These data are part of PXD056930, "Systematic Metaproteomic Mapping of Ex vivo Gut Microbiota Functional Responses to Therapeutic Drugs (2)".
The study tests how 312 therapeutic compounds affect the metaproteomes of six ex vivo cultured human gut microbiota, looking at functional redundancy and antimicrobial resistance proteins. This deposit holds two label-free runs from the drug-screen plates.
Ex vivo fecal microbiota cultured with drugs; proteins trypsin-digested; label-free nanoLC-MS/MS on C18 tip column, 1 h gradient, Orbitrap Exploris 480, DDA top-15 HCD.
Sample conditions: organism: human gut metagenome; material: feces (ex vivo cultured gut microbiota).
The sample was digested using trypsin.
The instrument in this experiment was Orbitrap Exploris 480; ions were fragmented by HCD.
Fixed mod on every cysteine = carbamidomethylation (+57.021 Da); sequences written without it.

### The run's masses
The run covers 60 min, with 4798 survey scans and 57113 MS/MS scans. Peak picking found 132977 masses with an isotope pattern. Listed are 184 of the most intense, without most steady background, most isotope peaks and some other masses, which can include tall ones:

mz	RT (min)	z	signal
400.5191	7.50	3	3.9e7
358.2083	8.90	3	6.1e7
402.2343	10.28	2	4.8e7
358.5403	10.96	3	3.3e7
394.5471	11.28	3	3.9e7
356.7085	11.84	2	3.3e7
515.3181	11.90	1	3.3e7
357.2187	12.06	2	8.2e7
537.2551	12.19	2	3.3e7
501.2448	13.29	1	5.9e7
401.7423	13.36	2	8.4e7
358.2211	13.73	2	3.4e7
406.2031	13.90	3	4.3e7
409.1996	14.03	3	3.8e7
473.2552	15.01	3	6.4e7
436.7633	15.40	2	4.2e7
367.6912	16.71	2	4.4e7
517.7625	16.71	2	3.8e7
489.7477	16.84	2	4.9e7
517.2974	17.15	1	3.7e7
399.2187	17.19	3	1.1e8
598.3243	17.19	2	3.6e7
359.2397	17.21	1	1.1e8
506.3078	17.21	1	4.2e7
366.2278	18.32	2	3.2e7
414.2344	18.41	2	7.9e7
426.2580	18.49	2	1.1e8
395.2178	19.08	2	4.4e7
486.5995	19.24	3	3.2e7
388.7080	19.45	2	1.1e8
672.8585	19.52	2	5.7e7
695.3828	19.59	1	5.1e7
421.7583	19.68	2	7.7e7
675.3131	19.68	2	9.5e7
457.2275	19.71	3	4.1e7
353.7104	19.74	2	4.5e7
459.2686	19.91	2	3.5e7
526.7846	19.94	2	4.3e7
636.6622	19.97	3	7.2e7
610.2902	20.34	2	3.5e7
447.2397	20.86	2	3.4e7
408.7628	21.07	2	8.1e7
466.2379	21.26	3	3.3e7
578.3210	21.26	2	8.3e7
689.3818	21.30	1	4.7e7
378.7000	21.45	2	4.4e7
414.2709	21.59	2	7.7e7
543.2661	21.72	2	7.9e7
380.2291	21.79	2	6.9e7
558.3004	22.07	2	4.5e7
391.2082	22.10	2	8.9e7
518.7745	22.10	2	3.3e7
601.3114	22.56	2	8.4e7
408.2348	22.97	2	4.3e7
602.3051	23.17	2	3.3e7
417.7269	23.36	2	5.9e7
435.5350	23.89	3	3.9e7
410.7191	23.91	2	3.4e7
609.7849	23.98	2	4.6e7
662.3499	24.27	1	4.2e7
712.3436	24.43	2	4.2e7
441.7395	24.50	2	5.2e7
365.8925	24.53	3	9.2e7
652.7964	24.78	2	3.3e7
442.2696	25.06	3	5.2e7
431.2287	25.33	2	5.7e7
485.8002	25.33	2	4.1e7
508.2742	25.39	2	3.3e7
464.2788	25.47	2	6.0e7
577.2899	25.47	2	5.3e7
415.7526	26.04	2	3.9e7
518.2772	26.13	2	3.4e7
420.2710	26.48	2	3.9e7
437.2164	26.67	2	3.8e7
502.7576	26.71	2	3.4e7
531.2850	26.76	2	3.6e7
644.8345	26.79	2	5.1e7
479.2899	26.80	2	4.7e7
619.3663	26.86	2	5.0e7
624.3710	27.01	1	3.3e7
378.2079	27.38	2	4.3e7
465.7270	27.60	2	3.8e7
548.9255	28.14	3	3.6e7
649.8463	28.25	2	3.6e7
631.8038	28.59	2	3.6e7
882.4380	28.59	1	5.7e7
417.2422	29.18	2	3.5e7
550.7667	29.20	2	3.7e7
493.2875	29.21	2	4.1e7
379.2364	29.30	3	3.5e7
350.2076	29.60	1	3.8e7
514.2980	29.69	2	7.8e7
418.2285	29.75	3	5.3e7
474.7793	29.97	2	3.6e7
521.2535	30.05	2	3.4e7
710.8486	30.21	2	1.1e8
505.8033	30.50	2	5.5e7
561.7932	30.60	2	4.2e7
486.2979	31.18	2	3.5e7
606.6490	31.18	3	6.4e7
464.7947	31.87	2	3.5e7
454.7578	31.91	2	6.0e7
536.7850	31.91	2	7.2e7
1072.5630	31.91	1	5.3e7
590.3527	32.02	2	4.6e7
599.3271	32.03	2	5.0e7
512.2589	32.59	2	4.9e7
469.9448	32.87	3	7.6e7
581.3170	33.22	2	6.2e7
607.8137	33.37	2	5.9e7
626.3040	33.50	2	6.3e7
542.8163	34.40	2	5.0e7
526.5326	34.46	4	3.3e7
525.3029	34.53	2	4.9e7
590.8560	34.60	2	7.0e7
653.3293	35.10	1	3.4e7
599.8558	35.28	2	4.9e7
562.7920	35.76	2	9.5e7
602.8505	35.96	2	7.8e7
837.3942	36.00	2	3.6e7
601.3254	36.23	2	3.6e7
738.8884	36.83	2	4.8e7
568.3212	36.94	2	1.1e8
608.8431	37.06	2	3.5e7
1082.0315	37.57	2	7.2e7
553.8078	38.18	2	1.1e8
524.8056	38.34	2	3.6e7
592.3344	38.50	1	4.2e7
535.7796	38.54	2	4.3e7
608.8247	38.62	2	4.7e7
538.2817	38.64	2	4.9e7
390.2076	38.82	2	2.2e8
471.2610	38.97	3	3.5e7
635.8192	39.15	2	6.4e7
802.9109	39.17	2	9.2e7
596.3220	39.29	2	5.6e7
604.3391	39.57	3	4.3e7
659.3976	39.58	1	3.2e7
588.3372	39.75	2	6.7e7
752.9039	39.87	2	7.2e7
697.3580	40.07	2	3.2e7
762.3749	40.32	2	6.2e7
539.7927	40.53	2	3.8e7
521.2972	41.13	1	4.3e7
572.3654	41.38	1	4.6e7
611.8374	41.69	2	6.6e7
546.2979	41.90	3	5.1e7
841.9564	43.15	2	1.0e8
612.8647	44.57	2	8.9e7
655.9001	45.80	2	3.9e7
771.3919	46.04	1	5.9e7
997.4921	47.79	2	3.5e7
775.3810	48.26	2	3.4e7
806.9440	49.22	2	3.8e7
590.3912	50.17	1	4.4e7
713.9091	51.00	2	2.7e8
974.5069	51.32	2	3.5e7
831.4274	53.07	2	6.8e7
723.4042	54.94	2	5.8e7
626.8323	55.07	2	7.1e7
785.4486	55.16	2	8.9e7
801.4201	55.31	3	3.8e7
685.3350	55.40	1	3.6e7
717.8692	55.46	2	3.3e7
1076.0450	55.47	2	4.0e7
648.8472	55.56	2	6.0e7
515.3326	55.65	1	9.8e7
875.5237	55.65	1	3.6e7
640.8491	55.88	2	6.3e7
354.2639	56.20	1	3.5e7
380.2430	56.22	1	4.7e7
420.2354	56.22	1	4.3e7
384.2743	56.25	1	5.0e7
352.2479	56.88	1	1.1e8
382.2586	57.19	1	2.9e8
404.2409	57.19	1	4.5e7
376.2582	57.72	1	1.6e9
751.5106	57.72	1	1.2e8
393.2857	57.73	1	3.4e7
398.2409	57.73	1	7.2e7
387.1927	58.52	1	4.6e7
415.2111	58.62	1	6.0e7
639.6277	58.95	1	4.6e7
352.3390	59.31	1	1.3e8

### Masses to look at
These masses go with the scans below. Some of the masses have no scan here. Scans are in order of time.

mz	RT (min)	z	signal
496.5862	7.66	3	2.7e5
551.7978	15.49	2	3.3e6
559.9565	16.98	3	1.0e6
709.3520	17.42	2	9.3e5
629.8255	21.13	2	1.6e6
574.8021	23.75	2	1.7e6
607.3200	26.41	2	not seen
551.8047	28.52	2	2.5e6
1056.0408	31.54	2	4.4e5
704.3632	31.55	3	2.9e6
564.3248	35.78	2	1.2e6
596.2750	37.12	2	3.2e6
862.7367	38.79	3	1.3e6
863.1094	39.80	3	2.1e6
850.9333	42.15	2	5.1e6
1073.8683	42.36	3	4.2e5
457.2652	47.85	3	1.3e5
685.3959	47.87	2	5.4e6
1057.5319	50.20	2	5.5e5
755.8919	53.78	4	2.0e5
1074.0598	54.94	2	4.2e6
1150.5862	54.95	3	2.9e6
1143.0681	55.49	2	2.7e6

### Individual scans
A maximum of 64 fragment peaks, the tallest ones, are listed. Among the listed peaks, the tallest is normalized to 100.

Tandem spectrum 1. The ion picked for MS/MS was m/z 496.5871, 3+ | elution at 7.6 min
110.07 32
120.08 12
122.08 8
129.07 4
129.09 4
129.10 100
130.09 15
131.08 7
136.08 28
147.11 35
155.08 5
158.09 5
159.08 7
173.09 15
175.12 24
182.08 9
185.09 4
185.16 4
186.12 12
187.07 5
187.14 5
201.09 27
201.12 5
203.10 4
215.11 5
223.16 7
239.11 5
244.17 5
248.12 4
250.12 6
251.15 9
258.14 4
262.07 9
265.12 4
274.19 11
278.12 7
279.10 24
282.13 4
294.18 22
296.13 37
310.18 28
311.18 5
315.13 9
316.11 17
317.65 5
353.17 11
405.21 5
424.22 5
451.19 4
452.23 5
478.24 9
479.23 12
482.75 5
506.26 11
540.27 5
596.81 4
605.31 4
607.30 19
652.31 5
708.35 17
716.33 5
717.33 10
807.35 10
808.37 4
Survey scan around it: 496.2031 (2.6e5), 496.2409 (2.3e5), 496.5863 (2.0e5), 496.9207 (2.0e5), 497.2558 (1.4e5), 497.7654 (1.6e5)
What each peak is: {"175.12": "y1 +R", "405.21": "y3 +TE", "506.26": "y4 +T", "607.30": "y5 +T", "708.35": "y6 +T", "482.75": "y9^2+ +AGK", "540.27": "y10^2+ +D", "596.81": "y11^2+ +I", "159.08": "b2 +SA", "652.31": "b7", "158.09": "y1-NH3", "278.12": "b3-H2O", "317.65": "b7-H2O^2+", "131.08": "a2", "110.07": "H immonium"}
Ranking:
1. SAHIDAGKTTTTER (prob. 0.99)

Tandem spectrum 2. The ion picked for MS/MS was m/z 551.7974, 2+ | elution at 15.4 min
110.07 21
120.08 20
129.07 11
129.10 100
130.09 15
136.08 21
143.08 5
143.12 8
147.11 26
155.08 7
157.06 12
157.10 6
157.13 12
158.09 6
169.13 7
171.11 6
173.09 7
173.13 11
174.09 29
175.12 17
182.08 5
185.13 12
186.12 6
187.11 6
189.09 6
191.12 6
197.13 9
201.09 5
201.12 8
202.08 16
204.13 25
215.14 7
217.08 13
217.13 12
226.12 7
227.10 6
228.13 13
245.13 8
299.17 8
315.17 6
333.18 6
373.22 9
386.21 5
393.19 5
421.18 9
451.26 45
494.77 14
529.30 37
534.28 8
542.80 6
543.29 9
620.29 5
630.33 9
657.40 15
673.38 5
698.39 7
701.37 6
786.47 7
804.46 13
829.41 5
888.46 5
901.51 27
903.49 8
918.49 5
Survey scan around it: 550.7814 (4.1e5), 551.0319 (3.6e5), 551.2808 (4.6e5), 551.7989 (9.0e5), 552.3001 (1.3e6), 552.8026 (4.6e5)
What each peak is: {"147.11": "y1 +K", "204.13": "y2 +G", "333.18": "y3 +E", "529.30": "y5 +PV", "657.40": "y6 +K", "804.46": "y7 +F", "901.51": "y8 +P", "451.26": "y8^2+", "494.77": "y9^2+ +S", "202.08": "b2 +NS", "129.10": "y1-H2O", "130.09": "y1-NH3", "186.12": "y2-H2O", "187.11": "y2-NH3", "315.17": "y3-H2O", "174.09": "a2", "543.29": "p-NH3^2+", "169.13": "int PV-CO", "197.13": "int PV", "217.13": "int PF-CO", "245.13": "int PF", "373.22": "int PFK", "698.39": "int PFKPVE", "120.08": "F immonium"}
Ranking:
1. NSPFKPVEGK (prob. 0.99)

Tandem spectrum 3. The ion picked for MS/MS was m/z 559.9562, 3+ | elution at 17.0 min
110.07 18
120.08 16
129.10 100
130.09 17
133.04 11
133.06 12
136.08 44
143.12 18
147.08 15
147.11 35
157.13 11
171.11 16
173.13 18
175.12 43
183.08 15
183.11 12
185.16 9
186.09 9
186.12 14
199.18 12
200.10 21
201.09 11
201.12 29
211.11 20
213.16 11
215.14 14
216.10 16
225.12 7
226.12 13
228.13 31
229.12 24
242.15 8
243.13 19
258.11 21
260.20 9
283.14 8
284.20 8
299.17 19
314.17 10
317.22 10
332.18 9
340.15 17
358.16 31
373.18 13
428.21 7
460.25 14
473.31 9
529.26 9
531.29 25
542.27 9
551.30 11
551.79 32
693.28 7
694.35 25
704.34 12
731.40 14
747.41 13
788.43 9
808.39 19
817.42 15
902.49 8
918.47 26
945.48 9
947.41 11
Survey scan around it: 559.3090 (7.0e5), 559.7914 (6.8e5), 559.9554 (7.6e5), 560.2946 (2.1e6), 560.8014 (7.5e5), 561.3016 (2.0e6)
What each peak is: {"175.12": "y1 +R", "460.25": "y4 +AVD", "531.29": "y5 +A", "694.35": "y6 +Y", "808.39": "y7 +N", "186.12": "b2 +KG", "529.26": "b5 +EDV", "918.47": "y8-H2O", "136.08": "Y immonium"}
Ranking:
1. KGEDVVNKNYAAVDR (prob. 0.99)

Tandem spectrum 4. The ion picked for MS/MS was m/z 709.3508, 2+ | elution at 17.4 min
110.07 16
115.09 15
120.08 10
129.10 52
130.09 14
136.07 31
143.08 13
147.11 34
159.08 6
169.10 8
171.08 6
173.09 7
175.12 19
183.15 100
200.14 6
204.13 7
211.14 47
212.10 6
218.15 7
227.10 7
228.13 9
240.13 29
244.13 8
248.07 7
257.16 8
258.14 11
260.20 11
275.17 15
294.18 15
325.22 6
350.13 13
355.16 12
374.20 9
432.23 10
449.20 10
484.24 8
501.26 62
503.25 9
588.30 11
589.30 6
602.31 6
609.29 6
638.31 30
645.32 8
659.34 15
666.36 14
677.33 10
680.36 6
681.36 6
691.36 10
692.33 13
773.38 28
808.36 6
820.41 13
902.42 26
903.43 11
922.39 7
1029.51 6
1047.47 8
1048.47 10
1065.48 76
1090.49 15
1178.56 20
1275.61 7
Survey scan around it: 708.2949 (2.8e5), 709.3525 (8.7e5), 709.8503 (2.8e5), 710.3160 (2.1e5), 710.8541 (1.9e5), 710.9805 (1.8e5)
What each peak is: {"147.11": "y1 +K", "275.17": "y2 +Q", "501.26": "y4 +PE", "602.31": "y5 +T", "659.34": "y6 +G", "773.38": "y7 +N", "902.42": "y8 +E", "1065.48": "y9 +Y", "1178.56": "y10 +I", "1275.61": "y11 +P", "638.31": "y11^2+", "143.08": "b2 +AA", "240.13": "b3 +P", "645.32": "b6 +IYE", "129.10": "y1-H2O", "130.09": "y1-NH3", "257.16": "y2-H2O", "258.14": "y2-NH3", "484.24": "y4-NH3", "1047.47": "y9-H2O", "115.09": "a2", "159.08": "int GT", "169.10": "int AP", "183.15": "int PI-CO", "211.14": "int PI", "227.10": "int PE", "355.16": "int PEQ", "374.20": "int PIY", "503.25": "int PIYE", "136.07": "Y immonium", "1048.47": "y9-H2O M+1"}
Ranking:
1. AAPIYENGTPEQK (prob. 0.99)

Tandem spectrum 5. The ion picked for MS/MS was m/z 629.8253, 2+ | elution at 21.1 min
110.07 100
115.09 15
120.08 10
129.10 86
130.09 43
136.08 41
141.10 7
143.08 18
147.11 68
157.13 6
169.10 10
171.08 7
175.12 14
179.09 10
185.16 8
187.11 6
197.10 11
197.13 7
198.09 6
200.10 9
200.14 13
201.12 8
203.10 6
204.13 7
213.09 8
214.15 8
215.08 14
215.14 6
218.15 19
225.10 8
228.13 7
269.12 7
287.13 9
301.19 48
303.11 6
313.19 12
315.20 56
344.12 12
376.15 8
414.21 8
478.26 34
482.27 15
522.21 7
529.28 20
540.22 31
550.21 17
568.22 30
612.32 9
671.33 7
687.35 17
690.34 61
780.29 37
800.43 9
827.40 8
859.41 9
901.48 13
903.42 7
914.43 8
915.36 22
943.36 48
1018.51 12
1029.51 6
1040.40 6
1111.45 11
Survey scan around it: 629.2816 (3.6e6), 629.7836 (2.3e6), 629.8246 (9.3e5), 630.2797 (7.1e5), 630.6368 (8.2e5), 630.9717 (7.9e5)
What each peak is: {"147.11": "y1 +K", "204.13": "y2 +G", "301.19": "y3 +P", "529.28": "y5 +PM", "687.35": "y7 +SA", "800.43": "y8 +I", "901.48": "y9 +T", "143.08": "b2 +AA", "200.10": "b3 +G", "287.13": "b4 +S", "129.10": "y1-H2O", "130.09": "y1-NH3", "187.11": "y2-NH3", "269.12": "b4-H2O", "115.09": "a2"}
Ranking:
1. AAGSATISAPMPGK (prob. 0.99)

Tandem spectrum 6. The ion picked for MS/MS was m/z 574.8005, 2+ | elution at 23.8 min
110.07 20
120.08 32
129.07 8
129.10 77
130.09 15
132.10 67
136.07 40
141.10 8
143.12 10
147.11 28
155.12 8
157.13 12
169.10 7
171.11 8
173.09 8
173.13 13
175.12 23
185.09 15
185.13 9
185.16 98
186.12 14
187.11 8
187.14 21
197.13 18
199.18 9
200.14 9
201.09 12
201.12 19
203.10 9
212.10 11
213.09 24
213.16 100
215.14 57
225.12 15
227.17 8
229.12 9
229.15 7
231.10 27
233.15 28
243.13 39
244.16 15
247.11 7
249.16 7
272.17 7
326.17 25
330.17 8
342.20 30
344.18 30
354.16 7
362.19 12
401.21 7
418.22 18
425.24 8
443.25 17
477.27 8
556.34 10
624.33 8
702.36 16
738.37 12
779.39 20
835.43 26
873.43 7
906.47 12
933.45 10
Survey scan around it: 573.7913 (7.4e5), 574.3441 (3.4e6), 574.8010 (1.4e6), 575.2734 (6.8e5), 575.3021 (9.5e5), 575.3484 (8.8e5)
What each peak is: {"147.11": "y1 +K", "477.27": "y4 +TQT", "624.33": "y5 +F", "738.37": "y6 +N", "835.43": "y7 +P", "418.22": "y7^2+", "906.47": "y8 +A", "243.13": "b2 +EL", "129.10": "y1-H2O", "130.09": "y1-NH3", "225.12": "b2-H2O", "215.14": "a2", "120.08": "F immonium"}
Ranking:
1. ELAPNFTQTK (prob. 0.95)

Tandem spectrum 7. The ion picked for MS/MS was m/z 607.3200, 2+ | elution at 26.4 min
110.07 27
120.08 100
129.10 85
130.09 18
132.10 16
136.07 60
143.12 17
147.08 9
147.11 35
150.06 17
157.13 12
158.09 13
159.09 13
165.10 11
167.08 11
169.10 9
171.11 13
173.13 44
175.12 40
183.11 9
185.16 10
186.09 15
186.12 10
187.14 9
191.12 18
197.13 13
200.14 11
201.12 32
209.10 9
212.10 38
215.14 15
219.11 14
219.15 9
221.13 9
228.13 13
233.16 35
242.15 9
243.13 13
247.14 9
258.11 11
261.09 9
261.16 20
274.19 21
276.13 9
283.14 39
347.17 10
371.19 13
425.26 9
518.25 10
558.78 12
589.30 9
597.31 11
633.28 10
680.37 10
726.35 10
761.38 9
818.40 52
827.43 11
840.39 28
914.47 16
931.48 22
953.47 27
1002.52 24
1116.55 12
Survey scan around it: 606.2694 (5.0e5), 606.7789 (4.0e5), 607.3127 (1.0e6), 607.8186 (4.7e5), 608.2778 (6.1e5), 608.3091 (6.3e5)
What each peak is: {"175.12": "y1 +R", "425.26": "y3 +HI", "597.31": "y5 +GD", "726.35": "y6 +E", "840.39": "y7 +N", "953.47": "y8 +I", "261.16": "b2 +LF", "158.09": "y1-NH3", "233.16": "a2", "110.07": "H immonium", "120.08": "F immonium"}
Ranking:
1. LFINEGDHIR (prob. 0.99)

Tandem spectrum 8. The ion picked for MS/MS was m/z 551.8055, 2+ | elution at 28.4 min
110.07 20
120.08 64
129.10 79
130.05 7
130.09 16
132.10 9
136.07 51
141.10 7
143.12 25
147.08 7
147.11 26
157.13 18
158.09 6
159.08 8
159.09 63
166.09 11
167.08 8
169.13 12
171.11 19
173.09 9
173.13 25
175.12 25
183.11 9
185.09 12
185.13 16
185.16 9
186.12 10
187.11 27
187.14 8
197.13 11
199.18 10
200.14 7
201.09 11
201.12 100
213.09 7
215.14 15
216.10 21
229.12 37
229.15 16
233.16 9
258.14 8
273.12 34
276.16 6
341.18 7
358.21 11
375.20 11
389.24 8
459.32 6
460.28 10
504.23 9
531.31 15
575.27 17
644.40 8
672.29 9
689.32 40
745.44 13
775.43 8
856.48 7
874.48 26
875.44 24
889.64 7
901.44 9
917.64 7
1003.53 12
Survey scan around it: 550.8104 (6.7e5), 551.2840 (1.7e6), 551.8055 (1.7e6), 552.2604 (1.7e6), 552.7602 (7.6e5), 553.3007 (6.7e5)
What each peak is: {"147.11": "y1 +K", "276.16": "y2 +E", "389.24": "y3 +L", "460.28": "y4 +A", "531.31": "y5 +A", "644.40": "y6 +L", "745.44": "y7 +T", "874.48": "y8 +E", "1003.53": "y9 +E", "229.12": "b2 +VE", "129.10": "y1-H2O", "130.09": "y1-NH3", "258.14": "y2-H2O", "856.48": "y8-H2O", "201.12": "a2"}
Ranking:
1. VEETLAALEK (prob. 0.99)

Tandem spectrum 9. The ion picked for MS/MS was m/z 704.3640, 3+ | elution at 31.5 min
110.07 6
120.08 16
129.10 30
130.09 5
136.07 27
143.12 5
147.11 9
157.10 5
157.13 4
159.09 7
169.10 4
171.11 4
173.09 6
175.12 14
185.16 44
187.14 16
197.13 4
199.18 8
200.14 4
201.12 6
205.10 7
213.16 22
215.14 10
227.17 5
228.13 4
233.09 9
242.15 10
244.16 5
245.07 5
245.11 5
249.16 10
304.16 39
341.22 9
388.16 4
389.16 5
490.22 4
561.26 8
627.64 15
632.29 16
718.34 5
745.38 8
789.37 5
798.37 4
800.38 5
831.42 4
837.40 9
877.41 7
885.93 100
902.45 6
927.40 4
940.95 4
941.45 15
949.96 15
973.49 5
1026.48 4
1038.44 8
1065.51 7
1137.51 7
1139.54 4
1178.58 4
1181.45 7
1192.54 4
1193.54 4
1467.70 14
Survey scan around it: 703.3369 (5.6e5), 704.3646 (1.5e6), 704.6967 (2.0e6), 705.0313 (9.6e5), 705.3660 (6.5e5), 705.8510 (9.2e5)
What each peak is: {"175.12": "y1 +R", "304.16": "y2 +E", "490.22": "y4 +AD", "561.26": "y5 +A", "632.29": "y6 +A", "745.38": "y7 +I", "973.49": "y9 +EV", "837.40": "y16^2+", "885.93": "y17^2+ +P", "949.96": "y18^2+ +Q", "213.16": "b2 +VI", "341.22": "b3 +Q", "800.38": "y15-NH3^2+", "877.41": "y17-NH3^2+", "940.95": "y18-H2O^2+", "941.45": "y18-NH3^2+", "185.16": "a2", "201.12": "int SI", "242.15": "int IQ", "245.07": "int DE"}
Ranking:
1. VIQPGGSIRDDEVIAAADER (prob. 0.99)

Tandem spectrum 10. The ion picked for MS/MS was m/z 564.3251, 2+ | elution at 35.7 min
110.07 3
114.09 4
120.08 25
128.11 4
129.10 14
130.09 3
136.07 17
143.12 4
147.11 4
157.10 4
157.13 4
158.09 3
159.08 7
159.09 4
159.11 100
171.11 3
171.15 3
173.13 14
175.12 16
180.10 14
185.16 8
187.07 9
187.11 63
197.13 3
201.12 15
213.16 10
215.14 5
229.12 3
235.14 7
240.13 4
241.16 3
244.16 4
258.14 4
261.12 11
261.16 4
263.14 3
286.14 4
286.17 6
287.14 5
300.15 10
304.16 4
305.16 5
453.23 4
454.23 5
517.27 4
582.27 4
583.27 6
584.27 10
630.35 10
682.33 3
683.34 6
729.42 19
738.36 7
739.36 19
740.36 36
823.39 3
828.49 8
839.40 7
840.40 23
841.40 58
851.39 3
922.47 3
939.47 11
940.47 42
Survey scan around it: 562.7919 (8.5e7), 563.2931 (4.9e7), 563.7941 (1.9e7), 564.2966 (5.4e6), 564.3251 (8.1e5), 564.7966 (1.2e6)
What each peak is: {"175.12": "y1 +R", "517.27": "y4 +ENV", "630.35": "y5 +L", "729.42": "y6 +V", "828.49": "y7 +V", "187.07": "b2 +GE", "300.15": "b3 +L", "158.09": "y1-NH3", "159.08": "a2"}
Ranking:
1. GELVVLENVR (prob. 0.85)
2. other (prob. 0.15)

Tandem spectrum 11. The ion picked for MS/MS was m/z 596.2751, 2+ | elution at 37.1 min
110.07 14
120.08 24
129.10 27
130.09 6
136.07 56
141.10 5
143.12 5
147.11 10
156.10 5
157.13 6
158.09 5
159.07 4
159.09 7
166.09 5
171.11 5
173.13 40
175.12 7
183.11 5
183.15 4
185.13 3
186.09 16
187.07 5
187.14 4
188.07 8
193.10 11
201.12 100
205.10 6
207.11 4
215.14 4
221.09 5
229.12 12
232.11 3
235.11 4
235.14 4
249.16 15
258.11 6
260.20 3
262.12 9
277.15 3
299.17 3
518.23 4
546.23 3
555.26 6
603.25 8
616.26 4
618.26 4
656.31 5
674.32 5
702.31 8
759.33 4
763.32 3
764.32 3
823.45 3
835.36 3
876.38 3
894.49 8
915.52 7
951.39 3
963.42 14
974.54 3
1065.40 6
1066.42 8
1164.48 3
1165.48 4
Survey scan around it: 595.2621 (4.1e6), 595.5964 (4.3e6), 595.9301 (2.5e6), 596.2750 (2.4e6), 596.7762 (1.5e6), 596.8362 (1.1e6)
What each peak is: {"205.10": "y1 +W", "262.12": "y2 +G", "555.26": "y5 +HGV", "656.31": "y6 +T", "963.42": "y9 +SGY", "229.12": "b2 +DI", "201.12": "a2", "193.10": "int GY-CO", "221.09": "int GY", "110.07": "H immonium", "136.07": "Y immonium", "159.09": "W immonium"}
Ranking:
1. DISGYTHGVGW (prob. 0.80)
2. other (prob. 0.20)

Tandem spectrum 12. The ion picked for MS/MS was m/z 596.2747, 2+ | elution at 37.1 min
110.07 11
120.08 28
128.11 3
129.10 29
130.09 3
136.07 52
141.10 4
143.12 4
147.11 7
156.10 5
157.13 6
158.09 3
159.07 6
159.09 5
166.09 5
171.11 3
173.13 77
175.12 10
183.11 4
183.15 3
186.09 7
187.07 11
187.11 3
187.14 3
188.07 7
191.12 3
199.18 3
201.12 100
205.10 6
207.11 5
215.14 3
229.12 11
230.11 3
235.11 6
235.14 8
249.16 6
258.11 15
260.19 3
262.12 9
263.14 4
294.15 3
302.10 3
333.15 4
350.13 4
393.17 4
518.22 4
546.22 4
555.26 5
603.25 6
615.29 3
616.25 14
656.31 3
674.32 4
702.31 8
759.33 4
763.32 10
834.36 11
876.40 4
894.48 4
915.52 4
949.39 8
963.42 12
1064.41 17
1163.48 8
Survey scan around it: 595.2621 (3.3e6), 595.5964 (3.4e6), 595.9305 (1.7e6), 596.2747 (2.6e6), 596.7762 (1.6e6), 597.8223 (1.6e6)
What each peak is: {"205.10": "y1 +W", "262.12": "y2 +G", "555.26": "y5 +HGV", "656.31": "y6 +T", "876.40": "y8 +GY", "963.42": "y9 +S", "229.12": "b2 +DI", "518.22": "b5-H2O", "201.12": "a2", "294.15": "int HGV", "110.07": "H immonium", "136.07": "Y immonium", "159.09": "W immonium"}
Ranking:
1. DISGYTHGVGW (prob. 0.80)
2. other (prob. 0.20)

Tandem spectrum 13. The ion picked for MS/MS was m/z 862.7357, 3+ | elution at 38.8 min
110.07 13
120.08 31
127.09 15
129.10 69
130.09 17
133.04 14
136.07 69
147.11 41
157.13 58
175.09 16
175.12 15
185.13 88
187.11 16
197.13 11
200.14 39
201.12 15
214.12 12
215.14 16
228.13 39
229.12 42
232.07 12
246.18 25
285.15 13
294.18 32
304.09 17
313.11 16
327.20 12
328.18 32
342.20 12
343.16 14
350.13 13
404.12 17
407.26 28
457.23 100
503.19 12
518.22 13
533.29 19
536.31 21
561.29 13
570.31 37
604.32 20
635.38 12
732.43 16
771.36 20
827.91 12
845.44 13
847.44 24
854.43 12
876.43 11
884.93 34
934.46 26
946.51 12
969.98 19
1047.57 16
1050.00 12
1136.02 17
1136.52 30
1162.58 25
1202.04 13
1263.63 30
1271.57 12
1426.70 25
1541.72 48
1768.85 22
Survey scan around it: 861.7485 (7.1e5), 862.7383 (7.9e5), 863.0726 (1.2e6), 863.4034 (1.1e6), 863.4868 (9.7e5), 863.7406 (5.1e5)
What each peak is: {"147.11": "y1 +K", "246.18": "y2 +V", "533.29": "y5 +TGE", "604.32": "y6 +A", "847.44": "y8 +DK", "946.51": "y9 +V", "1047.57": "y10 +T", "1162.58": "y11 +D", "1263.63": "y12 +T", "1426.70": "y13 +Y", "1541.72": "y14 +D", "771.36": "y14^2+", "827.91": "y15^2+ +I", "1768.85": "y16 +N", "884.93": "y16^2+", "934.46": "y17^2+ +V", "969.98": "y18^2+ +A", "1050.00": "y19^2+ +C", "1136.02": "y21^2+ +GD", "185.13": "b2 +IA", "129.10": "y1-H2O", "130.09": "y1-NH3", "876.43": "y16-NH3^2+", "157.13": "a2", "200.14": "int KA", "201.12": "int TV", "214.12": "int VN", "228.13": "int NI", "229.12": "int ID", "232.07": "int CA", "285.15": "int AVN", "304.09": "int MGD", "327.20": "int VNI", "343.16": "int NID", "404.12": "int GDCA", "133.04": "C(cam) immonium", "136.07": "Y immonium", "1136.52": "y21^2+ M+1"}
Ranking:
1. IAMGDCAVNIDYTDTVDKATGEVK (prob. 0.99)

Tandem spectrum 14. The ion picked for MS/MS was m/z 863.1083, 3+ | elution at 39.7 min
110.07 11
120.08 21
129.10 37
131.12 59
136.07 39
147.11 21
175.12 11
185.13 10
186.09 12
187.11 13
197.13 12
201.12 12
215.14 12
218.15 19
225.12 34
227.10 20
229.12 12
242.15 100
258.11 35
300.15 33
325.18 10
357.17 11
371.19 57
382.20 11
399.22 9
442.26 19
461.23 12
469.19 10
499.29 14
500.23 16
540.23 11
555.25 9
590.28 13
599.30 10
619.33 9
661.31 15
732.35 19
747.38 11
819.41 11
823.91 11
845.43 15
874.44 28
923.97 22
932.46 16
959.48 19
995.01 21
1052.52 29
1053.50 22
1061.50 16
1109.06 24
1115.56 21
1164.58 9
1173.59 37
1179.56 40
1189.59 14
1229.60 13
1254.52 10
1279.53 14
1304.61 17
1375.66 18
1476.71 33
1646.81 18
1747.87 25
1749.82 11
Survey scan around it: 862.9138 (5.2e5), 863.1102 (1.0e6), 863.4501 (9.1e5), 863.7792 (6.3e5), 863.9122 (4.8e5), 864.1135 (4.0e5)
What each peak is: nothing assigned
Ranking: none found

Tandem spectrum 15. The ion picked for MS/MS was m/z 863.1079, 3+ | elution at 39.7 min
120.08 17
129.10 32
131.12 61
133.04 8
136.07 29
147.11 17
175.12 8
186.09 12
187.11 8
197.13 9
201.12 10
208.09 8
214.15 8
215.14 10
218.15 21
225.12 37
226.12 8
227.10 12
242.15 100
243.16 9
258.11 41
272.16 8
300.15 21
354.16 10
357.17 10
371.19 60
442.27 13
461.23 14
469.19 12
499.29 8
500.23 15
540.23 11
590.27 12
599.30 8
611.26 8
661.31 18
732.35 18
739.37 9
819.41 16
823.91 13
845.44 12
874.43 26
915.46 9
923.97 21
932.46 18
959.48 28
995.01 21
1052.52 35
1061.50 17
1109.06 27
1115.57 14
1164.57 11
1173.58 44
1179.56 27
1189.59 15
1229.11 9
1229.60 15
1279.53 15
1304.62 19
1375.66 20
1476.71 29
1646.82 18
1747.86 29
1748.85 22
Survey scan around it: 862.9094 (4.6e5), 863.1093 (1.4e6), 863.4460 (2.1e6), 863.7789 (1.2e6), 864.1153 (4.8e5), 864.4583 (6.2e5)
What each peak is: nothing assigned
Ranking: no confident match

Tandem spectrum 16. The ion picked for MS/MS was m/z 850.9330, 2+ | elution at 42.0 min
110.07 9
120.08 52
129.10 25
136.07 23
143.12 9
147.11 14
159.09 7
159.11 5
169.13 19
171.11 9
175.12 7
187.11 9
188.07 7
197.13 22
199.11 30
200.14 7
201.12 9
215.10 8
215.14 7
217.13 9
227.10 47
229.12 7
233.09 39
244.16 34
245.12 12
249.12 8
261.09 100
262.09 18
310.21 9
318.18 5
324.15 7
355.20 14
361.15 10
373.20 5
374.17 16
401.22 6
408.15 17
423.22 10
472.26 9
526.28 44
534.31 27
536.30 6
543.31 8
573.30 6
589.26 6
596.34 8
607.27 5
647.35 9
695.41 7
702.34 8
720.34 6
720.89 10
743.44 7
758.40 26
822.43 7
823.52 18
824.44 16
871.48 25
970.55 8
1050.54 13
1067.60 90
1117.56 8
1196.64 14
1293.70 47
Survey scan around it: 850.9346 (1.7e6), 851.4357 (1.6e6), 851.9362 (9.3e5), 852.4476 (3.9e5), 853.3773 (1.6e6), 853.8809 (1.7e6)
What each peak is: {"147.11": "y1 +K", "244.16": "y2 +P", "373.20": "y3 +E", "543.31": "y5 +AV", "758.40": "y7 +SQ", "871.48": "y8 +I", "970.55": "y9 +V", "1067.60": "y10 +P", "534.31": "y10^2+", "1196.64": "y11 +E", "1293.70": "y12 +P", "647.35": "y12^2+", "720.89": "y13^2+ +F", "261.09": "b2 +ME", "408.15": "b3 +F", "129.10": "y1-H2O", "355.20": "y3-H2O", "526.28": "y5-NH3", "233.09": "a2", "143.12": "int AV-CO", "169.13": "int PV-CO", "171.11": "int AV", "197.13": "int PV", "199.11": "int PE-CO", "201.12": "int IS", "217.13": "int FP-CO", "227.10": "int PE", "229.12": "int VE", "245.12": "int FP", "310.21": "int PVI", "324.15": "int PEP", "374.17": "int EFP", "423.22": "int PEPV", "536.30": "int PEPVI", "596.34": "int PVISQA", "120.08": "F immonium"}
Ranking:
1. MEFPEPVISQAVEPK (prob. 0.99)

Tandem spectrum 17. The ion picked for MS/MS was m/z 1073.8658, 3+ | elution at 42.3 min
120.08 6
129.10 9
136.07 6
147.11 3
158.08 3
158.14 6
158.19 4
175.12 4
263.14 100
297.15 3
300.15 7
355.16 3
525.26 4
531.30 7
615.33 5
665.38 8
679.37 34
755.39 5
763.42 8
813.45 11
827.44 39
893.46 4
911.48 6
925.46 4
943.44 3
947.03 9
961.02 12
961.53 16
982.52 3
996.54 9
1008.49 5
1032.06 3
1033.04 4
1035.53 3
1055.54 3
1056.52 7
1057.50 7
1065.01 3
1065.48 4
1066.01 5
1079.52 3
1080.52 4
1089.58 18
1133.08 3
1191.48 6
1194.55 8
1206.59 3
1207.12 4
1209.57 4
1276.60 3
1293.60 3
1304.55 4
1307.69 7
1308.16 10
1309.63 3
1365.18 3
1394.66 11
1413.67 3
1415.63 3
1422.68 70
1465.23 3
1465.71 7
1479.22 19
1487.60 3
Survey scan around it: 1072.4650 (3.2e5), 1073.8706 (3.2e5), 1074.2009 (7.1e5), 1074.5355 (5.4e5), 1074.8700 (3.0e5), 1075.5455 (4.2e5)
What each peak is: nothing assigned
Ranking: none found

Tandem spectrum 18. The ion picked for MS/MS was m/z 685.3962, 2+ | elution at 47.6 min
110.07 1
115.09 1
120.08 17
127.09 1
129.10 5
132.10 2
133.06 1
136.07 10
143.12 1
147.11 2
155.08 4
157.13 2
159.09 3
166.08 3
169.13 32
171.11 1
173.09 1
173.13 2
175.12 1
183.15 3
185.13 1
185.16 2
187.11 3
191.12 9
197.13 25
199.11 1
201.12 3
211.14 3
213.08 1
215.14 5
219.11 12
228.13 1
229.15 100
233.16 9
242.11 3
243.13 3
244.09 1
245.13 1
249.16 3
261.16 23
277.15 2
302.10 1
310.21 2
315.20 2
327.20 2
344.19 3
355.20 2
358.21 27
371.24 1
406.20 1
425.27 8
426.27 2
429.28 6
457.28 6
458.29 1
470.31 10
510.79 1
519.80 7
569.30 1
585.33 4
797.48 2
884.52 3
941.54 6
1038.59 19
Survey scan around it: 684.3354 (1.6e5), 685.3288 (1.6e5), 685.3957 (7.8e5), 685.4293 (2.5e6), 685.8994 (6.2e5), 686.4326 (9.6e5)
What each peak is: {"215.14": "y2 +PV", "371.24": "y3 +R", "470.31": "y4 +V", "585.33": "y5 +D", "797.48": "y7 +LV", "884.52": "y8 +S", "941.54": "y9 +G", "1038.59": "y10 +P", "519.80": "y10^2+", "219.11": "b2 +AF", "197.13": "y2-H2O", "510.79": "y10-H2O^2+", "191.12": "a2", "242.11": "int PGS", "355.20": "int LPGS", "358.21": "int FLP", "120.08": "F immonium"}
Ranking:
1. AFLPGSLVDVRPV (prob. 0.99)

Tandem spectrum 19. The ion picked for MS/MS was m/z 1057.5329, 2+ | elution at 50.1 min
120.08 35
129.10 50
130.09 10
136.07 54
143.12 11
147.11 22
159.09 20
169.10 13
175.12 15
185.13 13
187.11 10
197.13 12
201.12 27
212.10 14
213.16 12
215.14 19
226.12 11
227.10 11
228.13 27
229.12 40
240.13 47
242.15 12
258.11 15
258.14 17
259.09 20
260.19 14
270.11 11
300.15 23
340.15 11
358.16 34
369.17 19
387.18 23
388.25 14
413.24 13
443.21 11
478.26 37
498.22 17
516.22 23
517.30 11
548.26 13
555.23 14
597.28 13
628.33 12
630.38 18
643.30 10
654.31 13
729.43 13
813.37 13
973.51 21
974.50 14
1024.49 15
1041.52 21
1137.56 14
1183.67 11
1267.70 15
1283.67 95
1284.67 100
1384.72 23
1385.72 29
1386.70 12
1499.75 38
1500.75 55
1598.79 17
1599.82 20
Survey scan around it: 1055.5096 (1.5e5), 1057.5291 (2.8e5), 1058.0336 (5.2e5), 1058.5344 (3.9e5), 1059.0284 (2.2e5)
What each peak is: {"147.11": "y1 +K", "260.19": "y2 +I", "388.25": "y3 +Q", "630.38": "y5 +LE", "973.51": "y8 +DEV", "1283.67": "y11 +PNV", "1384.72": "y12 +T", "1499.75": "y13 +D", "258.14": "b3 +GTV", "387.18": "b4 +E", "516.22": "b5 +E", "129.10": "y1-H2O", "130.09": "y1-NH3", "240.13": "b3-H2O", "369.17": "b4-H2O", "498.22": "b5-H2O", "597.28": "b6-H2O", "340.15": "int VEE-H2O", "358.16": "int VEE", "443.21": "int VDEV", "555.23": "int PNVDE", "1284.67": "y11 M+1", "1385.72": "y12 M+1", "1500.75": "y13 M+1"}
Ranking:
1. GTVEEVDTPNVDEVLEQIK (prob. 0.99)

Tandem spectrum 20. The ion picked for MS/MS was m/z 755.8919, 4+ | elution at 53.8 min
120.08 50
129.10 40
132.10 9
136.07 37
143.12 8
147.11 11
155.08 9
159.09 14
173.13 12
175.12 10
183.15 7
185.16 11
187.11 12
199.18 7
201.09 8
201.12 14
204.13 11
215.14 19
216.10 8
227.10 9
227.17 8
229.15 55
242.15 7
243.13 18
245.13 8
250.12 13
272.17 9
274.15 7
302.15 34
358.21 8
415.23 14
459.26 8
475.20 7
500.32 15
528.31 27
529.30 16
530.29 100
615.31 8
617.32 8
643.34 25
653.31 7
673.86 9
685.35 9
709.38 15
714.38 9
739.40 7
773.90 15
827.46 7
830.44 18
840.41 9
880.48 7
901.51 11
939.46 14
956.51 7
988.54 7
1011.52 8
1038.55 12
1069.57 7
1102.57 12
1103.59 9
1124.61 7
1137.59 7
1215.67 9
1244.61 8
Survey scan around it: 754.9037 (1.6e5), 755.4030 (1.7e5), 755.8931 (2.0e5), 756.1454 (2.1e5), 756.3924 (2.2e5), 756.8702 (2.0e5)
Compared with scan 2, this peptide measures about 1917.96 Da heavier. Shared peaks include that scan's y1, y2, y5 and y8.
What each peak is: {"147.11": "y1 +K", "204.13": "y2 +G", "529.30": "y5 +PVE", "901.51": "y8 +PFK", "988.54": "y9 +S", "1215.67": "y11 +LN", "673.86": "y12^2+ +M", "709.38": "y13^2+ +A", "773.90": "y14^2+ +E", "830.44": "y15^2+ +I", "129.10": "y1-H2O", "187.11": "y2-NH3", "1244.61": "b12-H2O", "120.08": "F immonium"}
Ranking:
1. VKATIESTEDTSVIEAMLNSPFKPVEGK (prob. 0.90)

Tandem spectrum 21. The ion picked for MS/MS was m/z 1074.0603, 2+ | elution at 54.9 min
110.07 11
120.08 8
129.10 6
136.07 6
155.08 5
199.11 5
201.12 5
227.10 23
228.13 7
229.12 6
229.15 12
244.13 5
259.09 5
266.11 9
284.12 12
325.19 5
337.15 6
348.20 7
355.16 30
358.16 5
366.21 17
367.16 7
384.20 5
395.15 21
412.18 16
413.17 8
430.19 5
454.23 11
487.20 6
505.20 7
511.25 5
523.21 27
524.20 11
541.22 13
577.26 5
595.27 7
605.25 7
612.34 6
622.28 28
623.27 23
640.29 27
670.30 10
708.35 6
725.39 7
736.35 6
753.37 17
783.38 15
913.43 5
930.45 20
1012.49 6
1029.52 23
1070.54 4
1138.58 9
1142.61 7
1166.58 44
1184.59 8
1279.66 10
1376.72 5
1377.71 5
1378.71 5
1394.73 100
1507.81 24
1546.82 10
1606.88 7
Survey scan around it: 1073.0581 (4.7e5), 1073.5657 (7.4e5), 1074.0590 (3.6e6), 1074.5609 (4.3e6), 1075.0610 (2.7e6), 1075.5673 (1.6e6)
What each peak is: {"229.15": "y2 +PL", "366.21": "y3 +H", "1070.54": "y9", "1184.59": "y10 +N", "1394.73": "y12 +PI", "1507.81": "y13 +I", "1606.88": "y14 +V", "284.12": "b3 +EGP", "413.17": "b4 +E", "541.22": "b5 +Q", "640.29": "b6 +V", "753.37": "b7 +I", "348.20": "y3-H2O", "1166.58": "y10-H2O", "1279.66": "y11-H2O", "1376.72": "y12-H2O", "1377.71": "y12-NH3", "266.11": "b3-H2O", "395.15": "b4-H2O", "523.21": "b5-H2O", "622.28": "b6-H2O", "623.27": "b6-NH3", "736.35": "b7-NH3", "199.11": "int PE-CO", "227.10": "int PE", "228.13": "int QV", "259.09": "int EE", "325.19": "int PIN", "337.15": "int PEQ-H2O", "355.16": "int PEQ", "384.20": "int FVH", "412.18": "int GPEQ", "454.23": "int PEQV", "670.30": "int PINSEE", "110.07": "H immonium", "120.08": "F immonium", "1378.71": "y12-NH3 M+1"}
Ranking:
1. EGPEQVIPINSEELFVHPL (prob. 0.99)

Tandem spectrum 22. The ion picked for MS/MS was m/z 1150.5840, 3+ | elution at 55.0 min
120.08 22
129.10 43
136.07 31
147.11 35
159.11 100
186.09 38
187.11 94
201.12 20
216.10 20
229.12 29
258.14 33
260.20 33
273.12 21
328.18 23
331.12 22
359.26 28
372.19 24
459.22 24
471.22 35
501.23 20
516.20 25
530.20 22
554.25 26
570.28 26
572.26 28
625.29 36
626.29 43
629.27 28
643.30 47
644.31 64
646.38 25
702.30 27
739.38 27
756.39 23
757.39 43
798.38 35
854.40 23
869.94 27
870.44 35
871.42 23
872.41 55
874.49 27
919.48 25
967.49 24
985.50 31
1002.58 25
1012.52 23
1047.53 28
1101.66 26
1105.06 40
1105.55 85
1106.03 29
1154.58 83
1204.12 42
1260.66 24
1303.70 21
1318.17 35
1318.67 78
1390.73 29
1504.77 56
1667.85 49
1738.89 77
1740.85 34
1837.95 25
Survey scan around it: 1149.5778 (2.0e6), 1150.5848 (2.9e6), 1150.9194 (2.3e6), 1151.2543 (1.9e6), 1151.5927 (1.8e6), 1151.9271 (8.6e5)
What each peak is: {"147.11": "y1 +K", "260.20": "y2 +L", "359.26": "y3 +V", "646.38": "y6 +TAD", "874.49": "y8 +DI", "1002.58": "y9 +K", "1101.66": "y10 +V", "1303.70": "y12 +SD", "1390.73": "y13 +S", "1504.77": "y14 +N", "1667.85": "y15 +Y", "1738.89": "y16 +A", "869.94": "y16^2+", "1837.95": "y17 +V", "919.48": "y17^2+", "1047.53": "y20^2+ +ANA", "1105.06": "y21^2+ +D", "1154.58": "y22^2+ +V", "1204.12": "y23^2+ +V", "1260.66": "y24^2+ +L", "1318.17": "y25^2+ +D", "187.11": "b2 +SV", "258.14": "b3 +A", "372.19": "b4 +N", "459.22": "b5 +S", "702.30": "b7 +QD", "129.10": "y1-H2O", "159.11": "a2", "186.09": "int AN", "201.12": "int DI-CO", "216.10": "int SQ", "229.12": "int DI", "273.12": "int ANS", "328.18": "int DLV", "331.12": "int SQD", "136.07": "Y immonium", "870.44": "y16^2+ M+1", "1318.67": "y25^2+ M+1"}
Ranking:
1. SVANSQDIDLVVDANAVAYNSSDVKDITADVLK (prob. 0.99)

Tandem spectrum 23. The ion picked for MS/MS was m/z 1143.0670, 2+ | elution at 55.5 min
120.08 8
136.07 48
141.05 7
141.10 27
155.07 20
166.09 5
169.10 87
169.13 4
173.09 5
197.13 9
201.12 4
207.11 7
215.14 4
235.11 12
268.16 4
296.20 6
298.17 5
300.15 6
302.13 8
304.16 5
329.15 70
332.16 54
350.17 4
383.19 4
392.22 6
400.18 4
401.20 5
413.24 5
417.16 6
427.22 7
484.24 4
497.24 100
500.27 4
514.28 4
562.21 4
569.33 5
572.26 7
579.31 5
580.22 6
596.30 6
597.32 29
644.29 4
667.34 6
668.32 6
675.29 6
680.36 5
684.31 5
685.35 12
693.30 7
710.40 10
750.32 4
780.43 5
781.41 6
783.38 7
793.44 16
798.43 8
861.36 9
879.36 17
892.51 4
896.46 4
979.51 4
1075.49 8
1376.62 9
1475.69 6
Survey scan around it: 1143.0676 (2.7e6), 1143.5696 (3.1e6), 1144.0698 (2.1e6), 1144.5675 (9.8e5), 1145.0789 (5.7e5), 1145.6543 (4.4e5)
What each peak is: {"166.09": "y1 +F", "329.15": "y2 +Y", "400.18": "y3 +A", "497.24": "y4 +P", "596.30": "y5 +V", "173.09": "b2 +TA", "302.13": "b3 +E", "417.16": "b4 +D", "580.22": "b5 +Y", "693.30": "b6 +L", "750.32": "b7 +G", "879.36": "b8 +E", "1075.49": "b10 +PV", "1376.62": "b13 +TEA", "1475.69": "b14 +V", "562.21": "b5-H2O", "675.29": "b6-H2O", "861.36": "b8-H2O", "141.10": "int PA-CO", "169.10": "int PA", "169.13": "int PV-CO", "197.13": "int PV", "201.12": "int VT", "207.11": "int AY-CO", "215.14": "int IT", "235.11": "int AY", "268.16": "int VPA", "298.17": "int PVT", "300.15": "int LGE", "332.16": "int PAY", "401.20": "int VTEA", "413.24": "int EAVI", "597.32": "int PVTEAV", "120.08": "F immonium", "136.07": "Y immonium"}
Ranking:
1. TAEDYLGEPVTEAVITVPAYF (prob. 0.99)

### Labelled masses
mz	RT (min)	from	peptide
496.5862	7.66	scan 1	SAHIDAGKTTTTER
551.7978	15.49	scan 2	NSPFKPVEGK
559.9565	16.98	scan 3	KGEDVVNKNYAAVDR
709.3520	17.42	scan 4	AAPIYENGTPEQK
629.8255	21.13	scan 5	AAGSATISAPMPGK
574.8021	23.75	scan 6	ELAPNFTQTK
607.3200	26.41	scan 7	LFINEGDHIR
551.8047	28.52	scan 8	VEETLAALEK
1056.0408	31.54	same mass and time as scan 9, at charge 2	VIQPGGSIRDDEVIAAADER
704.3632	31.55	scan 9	VIQPGGSIRDDEVIAAADER
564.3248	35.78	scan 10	GELVVLENVR
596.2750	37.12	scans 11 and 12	DISGYTHGVGW (uncertain)
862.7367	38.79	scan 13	IAMGDCAVNIDYTDTVDKATGEVK
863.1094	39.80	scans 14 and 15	unknown
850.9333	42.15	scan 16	MEFPEPVISQAVEPK
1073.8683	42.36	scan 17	unknown
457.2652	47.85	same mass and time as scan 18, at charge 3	AFLPGSLVDVRPV
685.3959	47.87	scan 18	AFLPGSLVDVRPV
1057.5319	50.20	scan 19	GTVEEVDTPNVDEVLEQIK
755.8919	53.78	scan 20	VKATIESTEDTSVIEAMLNSPFKPVEGK
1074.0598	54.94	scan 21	EGPEQVIPINSEELFVHPL
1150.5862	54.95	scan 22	SVANSQDIDLVVDANAVAYNSSDVKDITADVLK
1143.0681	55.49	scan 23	TAEDYLGEPVTEAVITVPAYF